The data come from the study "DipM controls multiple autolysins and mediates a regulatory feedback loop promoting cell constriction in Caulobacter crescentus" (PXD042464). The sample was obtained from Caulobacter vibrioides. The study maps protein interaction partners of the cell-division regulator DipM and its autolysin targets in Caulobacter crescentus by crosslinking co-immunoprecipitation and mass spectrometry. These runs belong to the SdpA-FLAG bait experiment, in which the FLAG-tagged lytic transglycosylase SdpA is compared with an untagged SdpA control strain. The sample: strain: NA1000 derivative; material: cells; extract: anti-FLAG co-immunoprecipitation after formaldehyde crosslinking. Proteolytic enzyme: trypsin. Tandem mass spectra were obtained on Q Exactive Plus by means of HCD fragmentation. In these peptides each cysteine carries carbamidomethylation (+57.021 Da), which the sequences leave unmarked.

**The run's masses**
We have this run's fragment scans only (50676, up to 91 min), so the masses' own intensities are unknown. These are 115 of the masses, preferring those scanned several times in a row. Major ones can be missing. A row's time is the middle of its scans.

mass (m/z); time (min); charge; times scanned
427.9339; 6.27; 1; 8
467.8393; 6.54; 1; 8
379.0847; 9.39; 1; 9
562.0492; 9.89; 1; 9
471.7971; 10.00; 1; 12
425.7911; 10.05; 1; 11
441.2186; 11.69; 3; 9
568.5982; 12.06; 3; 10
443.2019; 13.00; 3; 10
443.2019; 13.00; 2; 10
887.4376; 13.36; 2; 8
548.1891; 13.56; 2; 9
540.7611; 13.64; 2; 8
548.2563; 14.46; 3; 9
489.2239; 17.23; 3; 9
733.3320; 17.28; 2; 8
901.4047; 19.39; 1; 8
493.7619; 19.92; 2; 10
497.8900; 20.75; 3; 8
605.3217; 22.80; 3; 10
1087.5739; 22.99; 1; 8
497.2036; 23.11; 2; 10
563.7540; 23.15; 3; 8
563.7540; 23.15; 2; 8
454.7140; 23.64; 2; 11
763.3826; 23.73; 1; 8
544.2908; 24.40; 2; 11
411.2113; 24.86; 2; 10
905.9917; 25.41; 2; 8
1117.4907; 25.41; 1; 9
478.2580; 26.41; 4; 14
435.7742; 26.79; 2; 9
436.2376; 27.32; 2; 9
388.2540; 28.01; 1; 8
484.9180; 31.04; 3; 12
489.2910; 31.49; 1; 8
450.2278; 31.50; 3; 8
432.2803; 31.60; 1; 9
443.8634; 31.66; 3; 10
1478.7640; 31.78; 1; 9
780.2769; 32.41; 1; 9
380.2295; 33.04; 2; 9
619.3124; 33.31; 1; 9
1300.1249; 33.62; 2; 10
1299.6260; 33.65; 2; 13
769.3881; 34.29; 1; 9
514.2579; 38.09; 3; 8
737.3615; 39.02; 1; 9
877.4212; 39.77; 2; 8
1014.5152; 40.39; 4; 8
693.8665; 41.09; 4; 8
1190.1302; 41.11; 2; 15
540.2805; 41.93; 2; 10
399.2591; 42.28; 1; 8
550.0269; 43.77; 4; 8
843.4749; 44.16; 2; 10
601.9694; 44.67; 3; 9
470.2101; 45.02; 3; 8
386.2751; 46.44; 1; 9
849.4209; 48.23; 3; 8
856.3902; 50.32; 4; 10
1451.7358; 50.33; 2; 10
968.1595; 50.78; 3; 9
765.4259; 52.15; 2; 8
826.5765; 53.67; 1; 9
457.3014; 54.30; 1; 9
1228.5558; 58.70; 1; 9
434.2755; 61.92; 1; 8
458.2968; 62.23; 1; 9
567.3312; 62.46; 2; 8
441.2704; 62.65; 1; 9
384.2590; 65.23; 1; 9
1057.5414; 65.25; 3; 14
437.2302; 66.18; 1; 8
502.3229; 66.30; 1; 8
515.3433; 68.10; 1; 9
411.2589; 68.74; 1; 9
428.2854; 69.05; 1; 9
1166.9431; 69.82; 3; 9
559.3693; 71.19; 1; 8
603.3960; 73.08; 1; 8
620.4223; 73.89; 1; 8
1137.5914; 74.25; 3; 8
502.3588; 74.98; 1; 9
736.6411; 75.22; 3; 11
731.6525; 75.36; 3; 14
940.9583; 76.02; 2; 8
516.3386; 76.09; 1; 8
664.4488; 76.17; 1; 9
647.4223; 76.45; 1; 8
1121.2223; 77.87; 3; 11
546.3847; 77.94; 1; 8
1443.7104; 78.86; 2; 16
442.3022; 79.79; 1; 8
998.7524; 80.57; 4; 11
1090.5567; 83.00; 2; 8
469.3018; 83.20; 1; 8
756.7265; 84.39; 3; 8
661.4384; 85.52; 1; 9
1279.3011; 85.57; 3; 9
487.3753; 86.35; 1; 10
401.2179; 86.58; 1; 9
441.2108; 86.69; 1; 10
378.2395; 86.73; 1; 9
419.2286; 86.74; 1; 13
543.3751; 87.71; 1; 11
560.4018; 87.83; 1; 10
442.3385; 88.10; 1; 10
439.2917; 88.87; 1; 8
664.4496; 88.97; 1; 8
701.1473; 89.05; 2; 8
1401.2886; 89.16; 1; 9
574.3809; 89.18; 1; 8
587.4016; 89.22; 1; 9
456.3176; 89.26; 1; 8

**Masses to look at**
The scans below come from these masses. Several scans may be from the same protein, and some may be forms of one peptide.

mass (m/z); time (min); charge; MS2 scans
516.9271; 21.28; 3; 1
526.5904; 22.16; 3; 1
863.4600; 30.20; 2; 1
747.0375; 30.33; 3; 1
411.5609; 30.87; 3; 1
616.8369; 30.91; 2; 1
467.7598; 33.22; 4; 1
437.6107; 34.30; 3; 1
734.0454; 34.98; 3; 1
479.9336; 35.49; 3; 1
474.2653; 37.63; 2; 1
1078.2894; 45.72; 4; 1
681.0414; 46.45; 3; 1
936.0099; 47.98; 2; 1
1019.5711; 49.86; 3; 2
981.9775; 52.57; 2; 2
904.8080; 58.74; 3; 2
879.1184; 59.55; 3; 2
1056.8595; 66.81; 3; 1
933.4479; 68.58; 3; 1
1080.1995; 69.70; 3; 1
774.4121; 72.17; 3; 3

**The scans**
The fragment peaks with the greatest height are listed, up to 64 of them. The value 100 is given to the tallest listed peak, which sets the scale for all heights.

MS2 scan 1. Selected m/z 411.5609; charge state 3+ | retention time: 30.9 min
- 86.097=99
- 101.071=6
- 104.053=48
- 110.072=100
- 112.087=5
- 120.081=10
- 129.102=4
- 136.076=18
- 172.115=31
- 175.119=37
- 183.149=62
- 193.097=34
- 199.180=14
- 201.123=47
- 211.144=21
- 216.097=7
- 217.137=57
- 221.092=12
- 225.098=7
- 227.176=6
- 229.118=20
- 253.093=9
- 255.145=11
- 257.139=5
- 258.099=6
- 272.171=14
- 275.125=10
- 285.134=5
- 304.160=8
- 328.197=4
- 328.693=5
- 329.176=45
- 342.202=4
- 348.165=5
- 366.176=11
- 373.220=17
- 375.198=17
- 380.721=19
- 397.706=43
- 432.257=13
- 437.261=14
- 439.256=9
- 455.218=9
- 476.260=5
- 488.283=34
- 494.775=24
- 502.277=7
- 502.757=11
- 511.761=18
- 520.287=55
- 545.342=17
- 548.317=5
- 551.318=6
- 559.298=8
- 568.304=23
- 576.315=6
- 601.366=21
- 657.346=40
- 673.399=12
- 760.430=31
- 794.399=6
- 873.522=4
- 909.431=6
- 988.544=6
Assignments: y1+ +R = 175.119, y2+ +E = 304.160, y3+ +K = 432.257, y4+ +I = 545.342, y5+ +Q = 673.399, y6+ +S = 760.430, y6++ = 380.721, y7+ +L = 873.522, y7++ = 437.261, y8+ +D = 988.544, y8++ = 494.775, y9++ +I = 551.318, y5-H2O++ = 328.197, y5-NH3++ = 328.693, a2+ = 217.137, internal-IDL = 342.202, immonium L/I = 86.097, immonium Q = 101.071, immonium M = 104.053, immonium R-NH3 = 112.087
Likeliest peptide: MIDLSQIKER (prob. 0.99)
Protein: DUF2171 domain-containing protein (CCNA_01601, A0A0H3C7U6)

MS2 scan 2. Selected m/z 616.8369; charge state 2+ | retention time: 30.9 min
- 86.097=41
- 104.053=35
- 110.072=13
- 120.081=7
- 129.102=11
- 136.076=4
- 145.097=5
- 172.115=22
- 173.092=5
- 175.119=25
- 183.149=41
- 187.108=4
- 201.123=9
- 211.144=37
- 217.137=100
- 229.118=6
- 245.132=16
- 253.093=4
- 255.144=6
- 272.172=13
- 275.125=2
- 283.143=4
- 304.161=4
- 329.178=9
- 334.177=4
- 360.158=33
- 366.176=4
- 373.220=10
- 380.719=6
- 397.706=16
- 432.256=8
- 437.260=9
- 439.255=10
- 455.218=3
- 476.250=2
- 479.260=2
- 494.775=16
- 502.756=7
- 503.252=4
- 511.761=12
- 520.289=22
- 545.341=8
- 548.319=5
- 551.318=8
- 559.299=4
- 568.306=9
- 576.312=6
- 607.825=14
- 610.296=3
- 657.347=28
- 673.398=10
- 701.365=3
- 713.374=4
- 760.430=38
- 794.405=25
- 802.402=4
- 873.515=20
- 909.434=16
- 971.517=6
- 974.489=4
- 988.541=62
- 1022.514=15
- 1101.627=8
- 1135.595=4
Same neutral mass as scan 1, in a different charge state and at about the same time. Recurring here: that scan's y5+, y6+, y6++, y7+, y7++, y8+, y8++ and y9++.
Assignments: y1+ +R = 175.119, y2+ +E = 304.161, y3+ +K = 432.256, y4+ +I = 545.341, y5+ +Q = 673.398, y6+ +S = 760.430, y6++ = 380.719, y7+ +L = 873.515, y7++ = 437.260, y8+ +D = 988.541, y8++ = 494.775, y9+ +I = 1101.627, y9++ = 551.318, b2+ +MI = 245.132, b3+ +D = 360.158, y8-NH3+ = 971.517, a2+ = 217.137, internal-LS = 201.123, internal-ID = 229.118, immonium L/I = 86.097, immonium M = 104.053
Likeliest peptide: MIDLSQIKER (prob. 0.99)
Protein: DUF2171 domain-containing protein (CCNA_01601, A0A0H3C7U6)

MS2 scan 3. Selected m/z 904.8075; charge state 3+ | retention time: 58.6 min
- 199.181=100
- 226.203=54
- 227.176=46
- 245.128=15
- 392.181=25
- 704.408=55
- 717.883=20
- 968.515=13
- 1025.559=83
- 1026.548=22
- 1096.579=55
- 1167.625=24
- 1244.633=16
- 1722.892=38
Assignments: y6+ = 704.408, y8+ +TY = 968.515, y9+ +G = 1025.559, y10+ +A = 1096.579, y11+ +A = 1167.625, b2+ +IL = 227.176, a2+ = 199.181
Likeliest peptide: ILADYDTAKPGWTIAAGTYPLYVGR (prob. 0.90)
Protein: Beta-glucosidase (CCNA_01832, A0A0H3C8A9)

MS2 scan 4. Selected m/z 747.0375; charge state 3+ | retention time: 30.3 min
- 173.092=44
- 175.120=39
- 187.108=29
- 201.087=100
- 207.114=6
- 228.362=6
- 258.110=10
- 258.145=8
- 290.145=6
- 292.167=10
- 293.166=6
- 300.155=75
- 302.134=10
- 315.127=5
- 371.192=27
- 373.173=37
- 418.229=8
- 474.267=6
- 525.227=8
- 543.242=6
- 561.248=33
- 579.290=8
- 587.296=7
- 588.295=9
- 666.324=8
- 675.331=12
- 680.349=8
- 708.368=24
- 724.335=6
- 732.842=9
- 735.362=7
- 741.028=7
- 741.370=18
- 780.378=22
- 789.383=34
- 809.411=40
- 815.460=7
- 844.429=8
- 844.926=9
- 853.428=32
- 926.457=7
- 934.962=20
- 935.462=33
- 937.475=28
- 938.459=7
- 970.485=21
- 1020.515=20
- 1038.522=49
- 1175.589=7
Assignments: y1+ +R = 175.120, y2+ +D = 290.145, y4+ +AI = 474.267, y6+ +SF = 708.368, y7+ +T = 809.411, y8+ +Q = 937.475, y9+ +T = 1038.522, y10+ +H = 1175.589, y10++ = 588.295, y12++ +SS = 675.331, y13++ +D = 732.842, y14++ +L = 789.383, y15++ +K = 853.428, y16++ +Y = 934.962, y17++ +A = 970.485, y18+++ +V = 680.349, b2+ +AE = 201.087, b3+ +V = 300.155, b4+ +A = 371.192, y9-H2O+ = 1020.515, y10-H2O++ = 579.290, y12-H2O++ = 666.324, y14-H2O++ = 780.378, y15-H2O++ = 844.429, a2+ = 173.092, prec-H2O+++ = 741.028, prec-NH3+++ = 741.370, internal-YK = 292.167, y15-H2O++ isotope = 844.926, y16++ isotope = 935.462
Likeliest peptide: AEVAYKLDSSHTQTSFAIDR (prob. 0.99)
Protein: YceI-like domain protein (CCNA_02203, A0A0H3C990)

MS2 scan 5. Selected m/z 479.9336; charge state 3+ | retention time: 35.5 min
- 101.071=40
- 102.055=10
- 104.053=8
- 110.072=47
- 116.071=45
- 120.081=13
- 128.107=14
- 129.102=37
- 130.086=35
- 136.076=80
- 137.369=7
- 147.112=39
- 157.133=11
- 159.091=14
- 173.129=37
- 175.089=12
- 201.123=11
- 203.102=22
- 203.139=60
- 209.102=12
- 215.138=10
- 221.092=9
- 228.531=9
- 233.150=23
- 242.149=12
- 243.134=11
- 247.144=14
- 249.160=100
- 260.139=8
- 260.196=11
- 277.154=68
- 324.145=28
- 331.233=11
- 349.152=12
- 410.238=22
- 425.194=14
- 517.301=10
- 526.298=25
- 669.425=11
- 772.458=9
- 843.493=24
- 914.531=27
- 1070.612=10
Assignments: y1+ +K = 147.112, y2+ +I = 260.196, y3+ +A = 331.233, y6+ +PLQ = 669.425, y8+ +SS = 843.493, y9+ +A = 914.531, y10++ +H = 526.298, b2+ +VT = 201.123, y1-H2O+ = 129.102, y1-NH3+ = 130.086, a2+ = 173.129, internal-PLQA = 410.238, internal-TWH = 425.194, immonium Q = 101.071, immonium H = 110.072, immonium W = 159.091
Likeliest peptide: VTWHASSPLQAIK (prob. 0.99)
Protein: Beta-glucosidase (CCNA_01832, A0A0H3C8A9)

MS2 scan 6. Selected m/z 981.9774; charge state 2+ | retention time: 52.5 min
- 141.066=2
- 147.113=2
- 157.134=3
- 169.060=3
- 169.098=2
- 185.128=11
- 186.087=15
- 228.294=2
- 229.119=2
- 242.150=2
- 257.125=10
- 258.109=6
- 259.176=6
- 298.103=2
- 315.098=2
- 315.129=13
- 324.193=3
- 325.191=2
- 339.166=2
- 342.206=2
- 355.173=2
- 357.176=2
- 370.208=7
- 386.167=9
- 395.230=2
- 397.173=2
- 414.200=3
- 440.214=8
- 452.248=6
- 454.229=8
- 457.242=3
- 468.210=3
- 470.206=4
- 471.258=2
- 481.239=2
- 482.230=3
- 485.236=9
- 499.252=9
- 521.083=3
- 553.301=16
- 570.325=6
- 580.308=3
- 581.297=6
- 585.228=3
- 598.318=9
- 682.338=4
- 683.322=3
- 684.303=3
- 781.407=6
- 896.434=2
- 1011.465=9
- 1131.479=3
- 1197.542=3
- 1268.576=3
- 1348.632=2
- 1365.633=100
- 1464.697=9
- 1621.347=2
Assignments: y1+ +K = 147.113, y4+ +SFA = 452.248, y5+ +T = 553.301, y6+ +E = 682.338, y7+ +V = 781.407, y8+ +D = 896.434, y9+ +D = 1011.465, y10+ +W = 1197.542, y11+ +A = 1268.576, y12+ +P = 1365.633, y12++ = 683.322, y13+ +V = 1464.697, b2+ +LA = 185.128, b3+ +G = 242.150, b4+ +Q = 370.208, b5+ +E = 499.252, b6+ +V = 598.318, b5-H2O+ = 481.239, b6-H2O+ = 580.308, b6-NH3+ = 581.297, a2+ = 157.134, a5+ = 471.258, a6+ = 570.325, internal-PA = 169.098, internal-GQ = 186.087, internal-EV = 229.119, internal-AGQ = 257.125, internal-QE = 258.109, internal-GQE = 315.129, internal-QEV-H2O = 339.166, internal-PAW = 355.173, internal-QEV = 357.176, internal-AGQE = 386.167, internal-GQEV = 414.200, internal-QEVP = 454.229, internal-PAWD = 470.206, internal-PAWDD = 585.228
Likeliest peptide: LAGQEVPAWDDVETSFAK (prob. 0.99)
Protein: DUF1993 domain-containing protein (CCNA_03769, A0A0H3CD32)

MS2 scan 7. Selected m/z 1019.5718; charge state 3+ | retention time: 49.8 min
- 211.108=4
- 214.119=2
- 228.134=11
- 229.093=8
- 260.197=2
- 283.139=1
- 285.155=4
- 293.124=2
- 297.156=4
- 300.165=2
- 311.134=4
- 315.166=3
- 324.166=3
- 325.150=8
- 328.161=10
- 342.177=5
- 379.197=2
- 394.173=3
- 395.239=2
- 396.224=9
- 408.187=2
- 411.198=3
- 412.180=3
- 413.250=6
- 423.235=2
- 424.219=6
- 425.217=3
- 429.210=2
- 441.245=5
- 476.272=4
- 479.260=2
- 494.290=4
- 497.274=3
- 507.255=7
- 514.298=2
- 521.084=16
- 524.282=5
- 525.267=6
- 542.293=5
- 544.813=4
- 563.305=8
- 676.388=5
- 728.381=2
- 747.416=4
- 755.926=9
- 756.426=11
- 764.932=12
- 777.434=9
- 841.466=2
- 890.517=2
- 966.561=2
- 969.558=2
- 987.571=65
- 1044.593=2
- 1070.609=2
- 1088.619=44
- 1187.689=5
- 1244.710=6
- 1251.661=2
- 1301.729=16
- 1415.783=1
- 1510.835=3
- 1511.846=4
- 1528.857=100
Assignments: no ion series assigned
Likeliest peptide: not identified

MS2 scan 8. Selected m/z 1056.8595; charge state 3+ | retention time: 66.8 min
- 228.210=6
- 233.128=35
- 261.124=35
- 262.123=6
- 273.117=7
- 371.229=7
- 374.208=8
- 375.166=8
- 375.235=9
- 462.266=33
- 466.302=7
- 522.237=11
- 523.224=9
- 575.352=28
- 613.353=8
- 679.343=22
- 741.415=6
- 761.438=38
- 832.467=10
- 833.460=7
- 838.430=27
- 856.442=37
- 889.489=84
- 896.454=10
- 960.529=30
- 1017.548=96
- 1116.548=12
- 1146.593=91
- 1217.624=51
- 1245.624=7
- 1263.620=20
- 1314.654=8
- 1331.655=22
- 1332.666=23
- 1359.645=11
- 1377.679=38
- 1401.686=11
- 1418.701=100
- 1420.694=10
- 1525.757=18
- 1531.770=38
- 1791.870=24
Assignments: y3+ +TVR = 375.235, y4+ +S = 462.266, y5+ +L = 575.352, y6+ +W = 761.438, y7+ +A = 832.467, y8+ +G = 889.489, y9+ +A = 960.529, y10+ +G = 1017.548, y11+ +E = 1146.593, y12+ +A = 1217.624, y13+ +N = 1331.655, y14+ +S = 1418.701, y15+ +L = 1531.770, y17++ +PY = 896.454, b3+ +ELK = 371.229, b5+ +LE = 613.353, b6+ +Q = 741.415, b7+ +D = 856.442, b9+ +PY = 1116.548, b10+ +F = 1263.620, b11+ +N = 1377.679, y13-NH3+ = 1314.654, y14-NH3+ = 1401.686, b4-H2O+ = 466.302, b7-H2O+ = 838.430, b10-H2O+ = 1245.624, b11-H2O+ = 1359.645, internal-PY-CO = 233.128, internal-PY = 261.124, internal-SNA = 273.117, internal-PYL = 374.208, internal-NPY = 375.166, internal-PYFN = 522.237, y13+ isotope = 1332.666
Likeliest peptide: ELKLEQDPYFNPYLSNAEGAGAWLSTVR (prob. 0.99)
Protein: non-specific protein-tyrosine kinase (CCNA_00163, A0A0H3C4L4)

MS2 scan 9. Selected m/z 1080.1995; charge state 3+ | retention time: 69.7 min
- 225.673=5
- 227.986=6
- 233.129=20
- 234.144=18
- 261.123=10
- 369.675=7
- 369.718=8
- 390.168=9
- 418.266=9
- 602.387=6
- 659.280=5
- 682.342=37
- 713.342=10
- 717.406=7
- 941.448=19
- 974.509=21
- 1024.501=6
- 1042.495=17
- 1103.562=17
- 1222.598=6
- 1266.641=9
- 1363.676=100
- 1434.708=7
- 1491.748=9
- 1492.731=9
Assignments: y2+ +SK = 234.144, y4+ +AL = 418.266, y6+ +LA = 602.387, y7+ +D = 717.406, y10+ +GEA = 974.509, y11+ +E = 1103.562, y12+ +Y = 1266.641, y13+ +P = 1363.676, y13++ = 682.342, y14+ +A = 1434.708, y15+ +G = 1491.748, b7+ = 713.342, b9+ +EV = 941.448, b10+ +T = 1042.495, b10-H2O+ = 1024.501, b12-H2O+ = 1222.598, internal-PY-CO = 233.129, internal-PY = 261.123, internal-PYE = 390.168
Likeliest peptide: AIGEDQVEVTPTFFVNGAPYEGEADLAALSK (prob. 0.90)
Protein: Thiol:disulfide interchange protein dsbA (CCNA_00378, A0A0H3C4F0)

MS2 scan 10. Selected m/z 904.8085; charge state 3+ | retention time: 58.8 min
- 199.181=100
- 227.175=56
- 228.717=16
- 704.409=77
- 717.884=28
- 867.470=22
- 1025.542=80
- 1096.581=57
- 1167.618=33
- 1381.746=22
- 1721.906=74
The same precursor as scan 3 and at about the same time. Shared peaks include scan 3's b2+, y6+, y9+, y10+ and y11+.
Assignments: y6+ = 704.409, y7+ +Y = 867.470, y9+ +GT = 1025.542, y10+ +A = 1096.581, y11+ +A = 1167.618, y13+ +TI = 1381.746, y16+ +PGW = 1721.906, b2+ +IL = 227.175, a2+ = 199.181
Likeliest peptide: ILADYDTAKPGWTIAAGTYPLYVGR (prob. 0.90)
Protein: Beta-glucosidase (CCNA_01832, A0A0H3C8A9)

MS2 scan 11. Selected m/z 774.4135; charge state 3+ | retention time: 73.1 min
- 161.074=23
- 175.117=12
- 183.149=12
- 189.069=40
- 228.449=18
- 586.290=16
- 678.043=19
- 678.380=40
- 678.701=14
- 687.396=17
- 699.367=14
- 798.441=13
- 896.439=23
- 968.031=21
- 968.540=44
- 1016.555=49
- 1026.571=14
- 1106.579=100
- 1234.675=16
Assignments: y1+ +R = 175.117, y8+ = 896.439, y10+ +PL = 1106.579, y11+ +K = 1234.675, y17++ = 968.031, y18++ +P = 1016.555, y18+++ = 678.043, b2+ +GM = 189.069, a2+ = 161.074, internal-PPDYLL = 699.367, y18+++ isotope = 678.380, y17++ isotope = 968.540
Likeliest peptide: GMTPPDYLLVKPLSSFAESLR (prob. 0.90)
Protein: non-specific protein-tyrosine kinase (CCNA_00163, A0A0H3C4L4)

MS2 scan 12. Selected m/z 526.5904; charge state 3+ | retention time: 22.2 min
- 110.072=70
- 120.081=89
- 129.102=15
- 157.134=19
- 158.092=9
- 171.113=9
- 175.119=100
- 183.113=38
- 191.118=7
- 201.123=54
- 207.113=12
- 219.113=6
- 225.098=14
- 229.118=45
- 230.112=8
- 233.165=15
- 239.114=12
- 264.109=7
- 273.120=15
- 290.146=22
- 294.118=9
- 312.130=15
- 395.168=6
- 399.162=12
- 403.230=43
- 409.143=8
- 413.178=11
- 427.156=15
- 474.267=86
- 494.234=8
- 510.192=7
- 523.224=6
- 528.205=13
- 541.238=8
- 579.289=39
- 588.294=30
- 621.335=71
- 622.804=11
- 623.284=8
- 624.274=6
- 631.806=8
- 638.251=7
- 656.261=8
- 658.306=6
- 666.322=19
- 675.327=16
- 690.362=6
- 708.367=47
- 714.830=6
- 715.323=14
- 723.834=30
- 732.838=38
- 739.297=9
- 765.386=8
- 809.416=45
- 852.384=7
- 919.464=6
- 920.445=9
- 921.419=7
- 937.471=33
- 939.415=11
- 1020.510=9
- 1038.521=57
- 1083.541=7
Against scan 4, this peptide measures about 661.34 Da lighter. Shared peaks include that scan's y4+, y6+, y7+, y8+, y9+, y10++, y12++ and y13++.
Assignments: y1+ +R = 175.119, y2+ +D = 290.146, y3+ +I = 403.230, y4+ +A = 474.267, y5+ +F = 621.335, y6+ +S = 708.367, y7+ +T = 809.416, y8+ +Q = 937.471, y9+ +T = 1038.521, y10++ +H = 588.294, y11++ +S = 631.806, y12++ +S = 675.327, y13++ +D = 732.838, b2+ +LD = 229.118, y1-NH3+ = 158.092, y2-NH3+ = 273.120, y6-H2O+ = 690.362, y8-H2O+ = 919.464, y8-NH3+ = 920.445, y9-H2O+ = 1020.510, y10-H2O++ = 579.289, y11-H2O++ = 622.804, y12-H2O++ = 666.322, y13-H2O++ = 723.834, b6-H2O+ = 623.284, b8-H2O+ = 852.384, b9-H2O+ = 939.415, a2+ = 201.123, internal-FA-CO = 191.118, internal-FA = 219.113, internal-SH = 225.098, internal-TQ = 230.112, internal-HT = 239.114, internal-SSH-H2O = 294.118, internal-SSH = 312.130, internal-SSHT = 413.178, internal-DSSH = 427.156, immonium H = 110.072, immonium F = 120.081
Likeliest peptide: LDSSHTQTSFAIDR (prob. 0.99)
Protein: YceI-like domain protein (CCNA_02203, A0A0H3C990)

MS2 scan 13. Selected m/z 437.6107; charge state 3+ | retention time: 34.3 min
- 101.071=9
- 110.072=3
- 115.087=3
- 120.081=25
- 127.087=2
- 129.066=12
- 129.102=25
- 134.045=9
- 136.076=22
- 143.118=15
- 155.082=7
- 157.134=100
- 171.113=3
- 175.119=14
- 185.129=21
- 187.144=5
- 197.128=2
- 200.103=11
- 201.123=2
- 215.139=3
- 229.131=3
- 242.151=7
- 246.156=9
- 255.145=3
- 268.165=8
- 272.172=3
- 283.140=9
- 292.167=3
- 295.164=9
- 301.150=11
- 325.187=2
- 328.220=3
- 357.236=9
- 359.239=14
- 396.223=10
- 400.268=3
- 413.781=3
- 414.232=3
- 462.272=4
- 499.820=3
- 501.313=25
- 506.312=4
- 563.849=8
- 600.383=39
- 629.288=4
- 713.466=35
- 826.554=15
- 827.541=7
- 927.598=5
Assignments: y1+ +R = 175.119, y2+ +P = 272.172, y3+ +K = 400.268, y4+ +T = 501.313, y5+ +V = 600.383, y6+ +L = 713.466, y6++ = 357.236, y7+ +L = 826.554, y7++ = 413.781, y8+ +T = 927.598, y9++ +A = 499.820, y11++ +GA = 563.849, b2+ +AI = 185.129, b3+ +G = 242.151, y2-NH3+ = 255.145, a2+ = 157.134, internal-GA-CO = 101.071, internal-GA = 129.066, internal-IG-CO = 143.118, internal-IG = 171.113, internal-TL-CO = 187.144, internal-TL-H2O = 197.128, internal-GAA = 200.103, internal-VT = 201.123, internal-TL = 215.139, internal-GAAT = 301.150, internal-TLL = 328.220
Likeliest peptide: AIGAATLLVTKPR (prob. 0.99)
Protein: mannose-1-phosphate guanylyltransferase (CCNA_03733, A0A0H3CDV9)

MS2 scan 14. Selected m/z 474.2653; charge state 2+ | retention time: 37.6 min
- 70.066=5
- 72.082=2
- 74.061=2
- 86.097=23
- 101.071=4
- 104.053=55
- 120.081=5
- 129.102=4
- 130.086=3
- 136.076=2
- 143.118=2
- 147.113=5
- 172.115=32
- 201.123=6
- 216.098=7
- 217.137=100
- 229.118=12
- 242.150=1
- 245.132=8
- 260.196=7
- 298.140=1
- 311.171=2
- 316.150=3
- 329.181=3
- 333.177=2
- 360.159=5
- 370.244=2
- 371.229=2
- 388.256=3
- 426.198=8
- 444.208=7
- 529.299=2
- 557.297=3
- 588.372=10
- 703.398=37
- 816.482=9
Relative to scan 2, this peptide measures about 285.14 Da lighter. The peaks in common include scan 2's b2+ and b3+. Shifted by that mass: scan 2's y3+ to 147.113 (y1+ here), y4+ to 260.196 (y2+ here), y5+ to 388.256 (y3+ here), y7+ to 588.372 (y5+ here), y8+ to 703.398 (y6+ here).
Assignments: y1+ +K = 147.113, y2+ +I = 260.196, y3+ +Q = 388.256, y5+ +LS = 588.372, y6+ +D = 703.398, y7+ +I = 816.482, b2+ +MI = 245.132, b3+ +D = 360.159, y1-H2O+ = 129.102, y1-NH3+ = 130.086, y3-H2O+ = 370.244, y3-NH3+ = 371.229, a2+ = 217.137, internal-LS = 201.123, internal-SQ = 216.098, internal-ID = 229.118, internal-QI = 242.150, internal-DLS-H2O = 298.140, internal-LSQ-H2O = 311.171, internal-DLS = 316.150, internal-LSQ = 329.181, internal-DLSQ = 444.208, immonium L/I = 86.097, immonium Q = 101.071, immonium M = 104.053
Likeliest peptide: MIDLSQIK (prob. 0.99)
Protein: DUF2171 domain-containing protein (CCNA_01601, A0A0H3C7U6)

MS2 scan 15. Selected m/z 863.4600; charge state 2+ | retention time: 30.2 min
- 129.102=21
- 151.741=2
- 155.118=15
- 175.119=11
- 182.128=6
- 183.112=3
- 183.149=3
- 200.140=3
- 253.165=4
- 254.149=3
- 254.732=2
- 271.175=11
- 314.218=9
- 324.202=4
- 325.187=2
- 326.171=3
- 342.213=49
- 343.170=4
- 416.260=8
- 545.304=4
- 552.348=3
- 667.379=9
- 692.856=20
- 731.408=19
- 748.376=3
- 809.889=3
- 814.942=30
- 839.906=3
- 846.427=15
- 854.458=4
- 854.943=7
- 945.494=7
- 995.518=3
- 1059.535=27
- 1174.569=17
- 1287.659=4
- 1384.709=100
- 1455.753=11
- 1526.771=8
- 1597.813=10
Assignments: y1+ +R = 175.119, y3+ +LQ = 416.260, y4+ +E = 545.304, y6+ +SV = 731.408, y7+ +D = 846.427, y8+ +V = 945.494, y9+ +N = 1059.535, y10+ +D = 1174.569, y11+ +L = 1287.659, y12+ +P = 1384.709, y12++ = 692.856, y13+ +A = 1455.753, y14+ +A = 1526.771, y15+ +A = 1597.813, b2+ +KA = 200.140, b3+ +A = 271.175, b4+ +A = 342.213, b6+ +PL = 552.348, b7+ +D = 667.379, b10+ +NVD = 995.518, b2-H2O+ = 182.128, b2-NH3+ = 183.112, b3-H2O+ = 253.165, b3-NH3+ = 254.149, b4-H2O+ = 324.202, b4-NH3+ = 325.187, a4+ = 314.218, prec-H2O++ = 854.458, prec-NH3++ = 854.943, internal-PLD = 326.171
Likeliest peptide: KAAAPLDNVDSVELQR (prob. 0.99)
Protein: non-specific protein-tyrosine kinase (CCNA_00163, A0A0H3C4L4)

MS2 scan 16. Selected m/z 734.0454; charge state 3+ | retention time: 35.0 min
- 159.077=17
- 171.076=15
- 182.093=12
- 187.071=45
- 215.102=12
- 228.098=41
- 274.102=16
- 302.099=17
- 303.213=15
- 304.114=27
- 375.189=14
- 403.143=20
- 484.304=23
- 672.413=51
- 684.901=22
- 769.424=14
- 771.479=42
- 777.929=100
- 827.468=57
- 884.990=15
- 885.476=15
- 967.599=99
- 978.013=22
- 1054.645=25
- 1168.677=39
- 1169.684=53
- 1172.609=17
Assignments: y2+ +RK = 303.213, y5+ +QQL = 672.413, y6+ +V = 771.479, y8+ +PV = 967.599, y8++ = 484.304, y9+ +S = 1054.645, y10+ +N = 1168.677, y12++ +SL = 684.901, y14++ +GE = 777.929, y15++ +V = 827.468, y16++ +D = 884.990, y18++ +GE = 978.013, y14-NH3++ = 769.424, b3-H2O+ = 228.098, internal-TG = 159.077, internal-GE = 187.071, internal-DV = 215.102, internal-GES = 274.102, internal-GED = 302.099, internal-TGED = 403.143, y10+ isotope = 1169.684
Likeliest peptide: GSTGEDVGESLNSPVVQQLRK (prob. 0.99)
Protein: non-specific protein-tyrosine kinase (CCNA_00163, A0A0H3C4L4)

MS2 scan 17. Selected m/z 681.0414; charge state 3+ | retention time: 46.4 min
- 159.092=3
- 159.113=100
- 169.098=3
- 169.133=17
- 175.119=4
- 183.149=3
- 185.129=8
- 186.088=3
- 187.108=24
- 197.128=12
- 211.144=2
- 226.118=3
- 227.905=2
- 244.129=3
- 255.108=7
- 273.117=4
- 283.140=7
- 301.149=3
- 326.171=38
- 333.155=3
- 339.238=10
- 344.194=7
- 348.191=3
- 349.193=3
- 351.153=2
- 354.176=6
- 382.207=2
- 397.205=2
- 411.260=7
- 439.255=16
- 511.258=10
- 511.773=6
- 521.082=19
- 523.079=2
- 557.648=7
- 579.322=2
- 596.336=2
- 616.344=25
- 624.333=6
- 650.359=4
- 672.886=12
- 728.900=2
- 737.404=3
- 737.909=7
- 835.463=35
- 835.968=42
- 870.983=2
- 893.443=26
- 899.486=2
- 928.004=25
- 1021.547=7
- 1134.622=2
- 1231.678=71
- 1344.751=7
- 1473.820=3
Assignments: y1+ +R = 175.119, y5+ = 579.322, y6+ +A = 650.359, y9+ +GGE = 893.443, y10+ +K = 1021.547, y11+ +L = 1134.622, y12+ +P = 1231.678, y12++ = 616.344, y13+ +I = 1344.751, y13++ = 672.886, y14++ +E = 737.404, y16++ +PV = 835.463, y17++ +A = 870.983, y18++ +G = 899.486, y19++ +G = 928.004, b2+ +SV = 187.108, b3+ +G = 244.129, b4+ +G = 301.149, y14-NH3++ = 728.900, b2-H2O+ = 169.098, b3-H2O+ = 226.118, b4-H2O+ = 283.140, b5-H2O+ = 354.176, a2+ = 159.113, internal-PV-CO = 169.133, internal-IP-CO = 183.149, internal-GGA = 186.088, internal-PV = 197.128, internal-IP = 211.144, internal-PVE = 326.171, internal-PLK = 339.238, internal-APVE = 397.205, internal-PVEI = 439.255, y16++ isotope = 835.968
Likeliest peptide: SVGGAPVEIPLKGGEAASFVR (prob. 0.99)
Protein: Beta-glucosidase (CCNA_01832, A0A0H3C8A9)

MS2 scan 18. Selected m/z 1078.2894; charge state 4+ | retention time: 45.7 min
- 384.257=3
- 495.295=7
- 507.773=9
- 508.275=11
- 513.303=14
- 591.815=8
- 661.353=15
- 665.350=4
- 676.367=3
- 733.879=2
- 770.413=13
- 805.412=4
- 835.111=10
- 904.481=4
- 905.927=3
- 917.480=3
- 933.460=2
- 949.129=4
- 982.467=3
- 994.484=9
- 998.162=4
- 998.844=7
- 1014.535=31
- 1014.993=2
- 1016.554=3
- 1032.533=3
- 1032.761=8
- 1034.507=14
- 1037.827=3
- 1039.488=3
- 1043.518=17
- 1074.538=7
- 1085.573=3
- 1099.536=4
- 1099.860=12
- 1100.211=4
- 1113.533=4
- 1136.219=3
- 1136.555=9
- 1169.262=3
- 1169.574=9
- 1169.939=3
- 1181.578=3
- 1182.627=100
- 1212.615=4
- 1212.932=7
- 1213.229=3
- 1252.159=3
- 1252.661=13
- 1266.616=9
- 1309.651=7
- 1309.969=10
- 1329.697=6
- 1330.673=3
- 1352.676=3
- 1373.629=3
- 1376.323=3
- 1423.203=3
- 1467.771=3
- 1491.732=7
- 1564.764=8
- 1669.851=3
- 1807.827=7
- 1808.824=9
Assignments: y7+ = 770.413, y8+ +F = 917.480, y9+ +P = 1014.535, y9++ = 507.773, y10+ +A = 1085.573, y11+ +P = 1182.627, y11++ = 591.815, y12+ +F = 1329.697, y12++ = 665.350, y13++ +H = 733.879, y23++ = 1252.159, y23+++ = 835.111, y28+++ = 998.162, y32+++ = 1136.219, y33+++ +V = 1169.262, y35+++ +YE = 1266.616, y36+++ +E = 1309.651, b4+ = 384.257, b5+ +E = 513.303, b6+ +Y = 676.367, b7+ +E = 805.412, b8+ +V = 904.481, b17+ = 1807.827, b28+++ = 994.484, b29++ +F = 1564.764, b29+++ = 1043.518, b31+++ +PA = 1099.536, y20-NH3++ = 1074.538, b5-H2O+ = 495.295, y9++ isotope = 508.275, y32+++ isotope = 1136.555, b17+ isotope = 1808.824
Likeliest peptide: AIAKEYEVADIDSETGDPIKRPATSADHFPAPFPNEIAAR (prob. 0.90)
Protein: Cytochrome c1 (CCNA_00507, A0A0H3C704)

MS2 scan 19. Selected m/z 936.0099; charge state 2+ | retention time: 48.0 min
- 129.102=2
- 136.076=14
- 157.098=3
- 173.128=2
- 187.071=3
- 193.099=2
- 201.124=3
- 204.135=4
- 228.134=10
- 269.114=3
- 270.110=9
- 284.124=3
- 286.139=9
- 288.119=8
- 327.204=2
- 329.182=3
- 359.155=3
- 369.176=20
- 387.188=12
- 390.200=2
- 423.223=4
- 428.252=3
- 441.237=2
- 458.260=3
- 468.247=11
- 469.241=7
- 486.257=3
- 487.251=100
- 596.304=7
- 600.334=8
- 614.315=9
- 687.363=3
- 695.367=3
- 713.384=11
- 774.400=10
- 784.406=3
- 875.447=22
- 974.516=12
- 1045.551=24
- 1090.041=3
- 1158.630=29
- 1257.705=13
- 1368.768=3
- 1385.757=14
Assignments: y2+ +GK = 204.135, y4+ +GE = 390.200, y5+ +P = 487.251, y6+ +L = 600.334, y7+ +S = 687.363, y8+ +S = 774.400, y9+ +T = 875.447, y10+ +V = 974.516, y11+ +A = 1045.551, y12+ +I = 1158.630, y13+ +V = 1257.705, y14+ +Q = 1385.757, b2+ +VG = 157.098, b3+ +E = 286.139, b4+ +T = 387.188, b5+ +V = 486.257, b6+ +Q = 614.315, b7+ +V = 713.384, y5-H2O+ = 469.241, b4-H2O+ = 369.176, b5-H2O+ = 468.247, b6-H2O+ = 596.304, b7-H2O+ = 695.367, a2+ = 129.102, a5+ = 458.260, internal-TV-CO = 173.128, internal-GE = 187.071, internal-TV = 201.124, internal-VQ = 228.134, internal-GET-H2O = 270.110, internal-PGE = 284.124, internal-GET = 288.119, internal-VQV = 327.204, internal-TVQ = 329.182, internal-TVQV = 428.252
Likeliest peptide: VGETVQVIAVTSSLPGEGK (prob. 0.99)
Protein: non-specific protein-tyrosine kinase (CCNA_00163, A0A0H3C4L4)

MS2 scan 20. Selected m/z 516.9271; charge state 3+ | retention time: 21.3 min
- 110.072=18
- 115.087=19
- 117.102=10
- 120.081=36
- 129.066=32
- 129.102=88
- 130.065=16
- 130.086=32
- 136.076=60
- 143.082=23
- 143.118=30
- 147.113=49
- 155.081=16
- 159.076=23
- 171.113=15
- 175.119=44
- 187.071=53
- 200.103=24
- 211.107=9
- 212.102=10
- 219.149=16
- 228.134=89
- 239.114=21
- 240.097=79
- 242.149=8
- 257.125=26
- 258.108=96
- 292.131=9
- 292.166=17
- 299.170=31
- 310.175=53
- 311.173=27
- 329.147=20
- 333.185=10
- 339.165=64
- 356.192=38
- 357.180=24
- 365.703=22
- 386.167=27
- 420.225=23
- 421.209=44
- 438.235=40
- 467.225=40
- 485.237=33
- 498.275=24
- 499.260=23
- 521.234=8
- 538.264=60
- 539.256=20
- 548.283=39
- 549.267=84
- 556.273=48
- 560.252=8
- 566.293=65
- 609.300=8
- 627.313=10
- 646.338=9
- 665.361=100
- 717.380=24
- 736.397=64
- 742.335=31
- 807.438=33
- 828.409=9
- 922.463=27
Assignments: y1+ +K = 147.113, y2+ +Y = 310.175, y3+ +Q = 438.235, y4+ +Q = 566.293, y5+ +V = 665.361, y5++ = 333.185, y6+ +A = 736.397, y7+ +A = 807.438, y8+ +D = 922.463, y12++ = 646.338, b2+ +EQ = 258.108, b3+ +V = 357.180, b4+ +Q = 485.237, b5+ +A = 556.273, b6+ +A = 627.313, b7+ +D = 742.335, y1-H2O+ = 129.102, y1-NH3+ = 130.086, y2-H2O+ = 292.166, y3-H2O+ = 420.225, y3-NH3+ = 421.209, y3-NH3++ = 211.107, y4-H2O+ = 548.283, y4-NH3+ = 549.267, b2-H2O+ = 240.097, b3-H2O+ = 339.165, b4-H2O+ = 467.225, b5-H2O+ = 538.264, b6-H2O+ = 609.300, internal-AA-CO = 115.087, internal-AA = 143.082, internal-AV-CO = 143.118, internal-AD-CO = 159.076, internal-AV = 171.113, internal-AD = 187.071, internal-QA = 200.103, internal-QV = 228.134, internal-AAV = 242.149, internal-QQ = 257.125, internal-QY = 292.131, internal-VQA = 299.170, internal-AADA = 329.147, internal-QVQ = 356.192, internal-QAAD = 386.167, immonium Y = 136.076
Likeliest peptide: EQVQAADAAVQQYK (prob. 0.99)
Protein: non-specific protein-tyrosine kinase (CCNA_00163, A0A0H3C4L4)

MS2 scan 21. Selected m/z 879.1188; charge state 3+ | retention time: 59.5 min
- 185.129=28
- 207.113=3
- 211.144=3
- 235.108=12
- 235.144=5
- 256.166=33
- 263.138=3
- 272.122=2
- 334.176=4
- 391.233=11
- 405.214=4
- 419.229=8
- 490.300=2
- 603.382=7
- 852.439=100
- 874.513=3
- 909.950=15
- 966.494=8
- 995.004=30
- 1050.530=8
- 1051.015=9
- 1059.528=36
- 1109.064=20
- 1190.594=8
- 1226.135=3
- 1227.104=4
Assignments: y4+ = 490.300, y5+ +I = 603.382, y7+ +RD = 874.513, y16++ = 852.439, y17++ +D = 909.950, y18++ +L = 966.494, y19++ +G = 995.004, y20++ +E = 1059.528, y21++ +V = 1109.064, y22++ +Y = 1190.594, b2+ +AI = 185.129, b3+ +A = 256.166, b4+ +Y = 419.229, y20-H2O++ = 1050.530, y20-NH3++ = 1051.015, a4+ = 391.233, internal-AY-CO = 207.113, internal-AY = 235.108, internal-YV-CO = 235.144, internal-YV = 263.138, internal-AYV = 334.176
Likeliest peptide: AIAYVEGLDPAAFAGAEDRDITLTR (prob. 0.90)
Protein: DUF1993 domain-containing protein (CCNA_03769, A0A0H3CD32)

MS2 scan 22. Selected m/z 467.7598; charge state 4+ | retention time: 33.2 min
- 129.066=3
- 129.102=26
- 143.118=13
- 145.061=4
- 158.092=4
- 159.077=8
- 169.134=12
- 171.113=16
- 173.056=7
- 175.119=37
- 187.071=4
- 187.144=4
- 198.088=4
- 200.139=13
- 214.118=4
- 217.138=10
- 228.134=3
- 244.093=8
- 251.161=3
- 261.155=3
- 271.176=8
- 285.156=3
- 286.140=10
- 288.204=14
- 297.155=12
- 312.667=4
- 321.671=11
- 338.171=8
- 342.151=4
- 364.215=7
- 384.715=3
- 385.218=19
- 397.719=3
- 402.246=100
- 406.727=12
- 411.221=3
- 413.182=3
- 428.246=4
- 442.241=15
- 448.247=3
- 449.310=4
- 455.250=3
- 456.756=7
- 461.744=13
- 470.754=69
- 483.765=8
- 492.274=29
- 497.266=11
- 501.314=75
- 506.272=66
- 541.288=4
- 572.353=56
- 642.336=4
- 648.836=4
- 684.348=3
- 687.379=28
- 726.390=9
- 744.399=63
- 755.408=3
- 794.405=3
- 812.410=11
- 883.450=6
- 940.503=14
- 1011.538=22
Assignments: y1+ +R = 175.119, y2+ +I = 288.204, y3+ +N = 402.246, y4+ +V = 501.314, y4++ = 251.161, y5+ +A = 572.353, y6+ +D = 687.379, y7+ +G = 744.399, b2+ +KA = 200.139, b5+ +FGH = 541.288, b6+ +T = 642.336, b6++ = 321.671, b8++ +IG = 406.727, b9++ +A = 442.241, b10+ +G = 940.503, b10++ = 470.754, b11+ +A = 1011.538, b11++ = 506.272, b14++ +IGD = 648.836, y1-NH3+ = 158.092, y2-NH3+ = 271.176, y3-NH3+ = 385.218, y7-H2O+ = 726.390, b6-H2O++ = 312.667, b8-H2O++ = 397.719, b10-H2O++ = 461.744, b11-H2O++ = 497.266, internal-GA = 129.066, internal-IG-CO = 143.118, internal-GD-CO = 145.061, internal-DA-CO = 159.077, internal-IG = 171.113, internal-GD = 173.056, internal-DA = 187.071, internal-VN = 214.118, internal-NI = 228.134, internal-GDA = 244.093, internal-AVN = 285.156, internal-IGD = 286.140
Likeliest peptide: KAFGHTIGAGAIGDAVNIR (prob. 0.99)
Protein: YceI-like domain protein (CCNA_02203, A0A0H3C990)

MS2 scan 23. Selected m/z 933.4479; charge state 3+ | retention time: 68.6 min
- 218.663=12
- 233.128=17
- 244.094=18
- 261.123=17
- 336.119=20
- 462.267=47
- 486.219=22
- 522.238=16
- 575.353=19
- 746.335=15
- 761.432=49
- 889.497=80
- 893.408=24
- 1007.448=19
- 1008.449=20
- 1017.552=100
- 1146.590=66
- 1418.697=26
Against scan 8, the neutral mass is about 370.23 Da lighter. Recurring here: that scan's y4+, y5+, y6+, y8+, y10+, y11+ and y14+. Moved by the same mass: scan 8's b7+ to 486.219 (b4+ here), b11+ to 1007.448 (b8+ here).
Assignments: y4+ = 462.267, y5+ +L = 575.353, y6+ +W = 761.432, y8+ +GA = 889.497, y10+ +GA = 1017.552, y11+ +E = 1146.590, y14+ +SNA = 1418.697, b4+ = 486.219, b6+ +PY = 746.335, b7+ +F = 893.408, b8+ +N = 1007.448, internal-PY-CO = 233.128, internal-QD = 244.094, internal-PY = 261.123, internal-PYFN = 522.238, b8+ isotope = 1008.449
Likeliest peptide: LEQDPYFNPYLSNAEGAGAWLSTVR (prob. 0.90)
Protein: non-specific protein-tyrosine kinase (CCNA_00163, A0A0H3C4L4)

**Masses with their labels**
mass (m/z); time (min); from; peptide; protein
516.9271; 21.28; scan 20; EQVQAADAAVQQYK; non-specific protein-tyrosine kinase (A0A0H3C4L4)
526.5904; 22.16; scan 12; LDSSHTQTSFAIDR; YceI-like domain protein (A0A0H3C990)
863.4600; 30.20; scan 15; KAAAPLDNVDSVELQR; non-specific protein-tyrosine kinase (A0A0H3C4L4)
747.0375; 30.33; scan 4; AEVAYKLDSSHTQTSFAIDR; YceI-like domain protein (A0A0H3C990)
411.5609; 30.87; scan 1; MIDLSQIKER; DUF2171 domain-containing protein (A0A0H3C7U6)
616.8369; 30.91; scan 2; MIDLSQIKER; DUF2171 domain-containing protein (A0A0H3C7U6)
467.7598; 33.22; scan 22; KAFGHTIGAGAIGDAVNIR; YceI-like domain protein (A0A0H3C990)
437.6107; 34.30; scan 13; AIGAATLLVTKPR; mannose-1-phosphate guanylyltransferase (A0A0H3CDV9)
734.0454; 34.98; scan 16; GSTGEDVGESLNSPVVQQLRK; non-specific protein-tyrosine kinase (A0A0H3C4L4)
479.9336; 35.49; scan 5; VTWHASSPLQAIK; Beta-glucosidase (A0A0H3C8A9)
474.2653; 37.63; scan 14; MIDLSQIK; DUF2171 domain-containing protein (A0A0H3C7U6)
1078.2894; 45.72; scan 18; AIAKEYEVADIDSETGDPIKRPATSADHFPAPFPNEIAAR; Cytochrome c1 (A0A0H3C704)
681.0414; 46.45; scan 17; SVGGAPVEIPLKGGEAASFVR; Beta-glucosidase (A0A0H3C8A9)
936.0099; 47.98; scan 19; VGETVQVIAVTSSLPGEGK; non-specific protein-tyrosine kinase (A0A0H3C4L4)
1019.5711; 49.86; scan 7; unknown; -
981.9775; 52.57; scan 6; LAGQEVPAWDDVETSFAK; DUF1993 domain-containing protein (A0A0H3CD32)
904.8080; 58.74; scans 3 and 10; ILADYDTAKPGWTIAAGTYPLYVGR; Beta-glucosidase (A0A0H3C8A9)
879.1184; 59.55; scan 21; AIAYVEGLDPAAFAGAEDRDITLTR; DUF1993 domain-containing protein (A0A0H3CD32)
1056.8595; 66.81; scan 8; ELKLEQDPYFNPYLSNAEGAGAWLSTVR; non-specific protein-tyrosine kinase (A0A0H3C4L4)
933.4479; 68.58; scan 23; LEQDPYFNPYLSNAEGAGAWLSTVR; non-specific protein-tyrosine kinase (A0A0H3C4L4)
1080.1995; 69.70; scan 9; AIGEDQVEVTPTFFVNGAPYEGEADLAALSK; Thiol:disulfide interchange protein dsbA (A0A0H3C4F0)
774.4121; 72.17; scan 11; GMTPPDYLLVKPLSSFAESLR; non-specific protein-tyrosine kinase (A0A0H3C4L4)

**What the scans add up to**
- Scans 1, 2 and 14: 2 peptides of DUF2171 domain-containing protein (CCNA_01601, A0A0H3C7U6). These scans cover residues 1-10 of its 78 residues.
- Scans 3, 5, 10 and 17: 3 peptides of Beta-glucosidase (CCNA_01832, A0A0H3C8A9). These scans cover residues 424-457 and 718-742 of its 762 residues.
- Scans 4, 12 and 22: 3 peptides of YceI-like domain protein (CCNA_02203, A0A0H3C990). These scans cover residues 24-43 and 166-184 of its 192 residues.
- Scans 6 and 21: 2 peptides of DUF1993 domain-containing protein (CCNA_03769, A0A0H3CD32). These scans cover residues 71-88 and 96-120 of its 168 residues.
- Scans 8, 11, 15, 16, 19, 20 and 23: 7 peptides of non-specific protein-tyrosine kinase (CCNA_00163, A0A0H3C4L4). These scans cover residues 110-153, 228-241, 290-310, 507-527 and 538-556 of its 739 residues.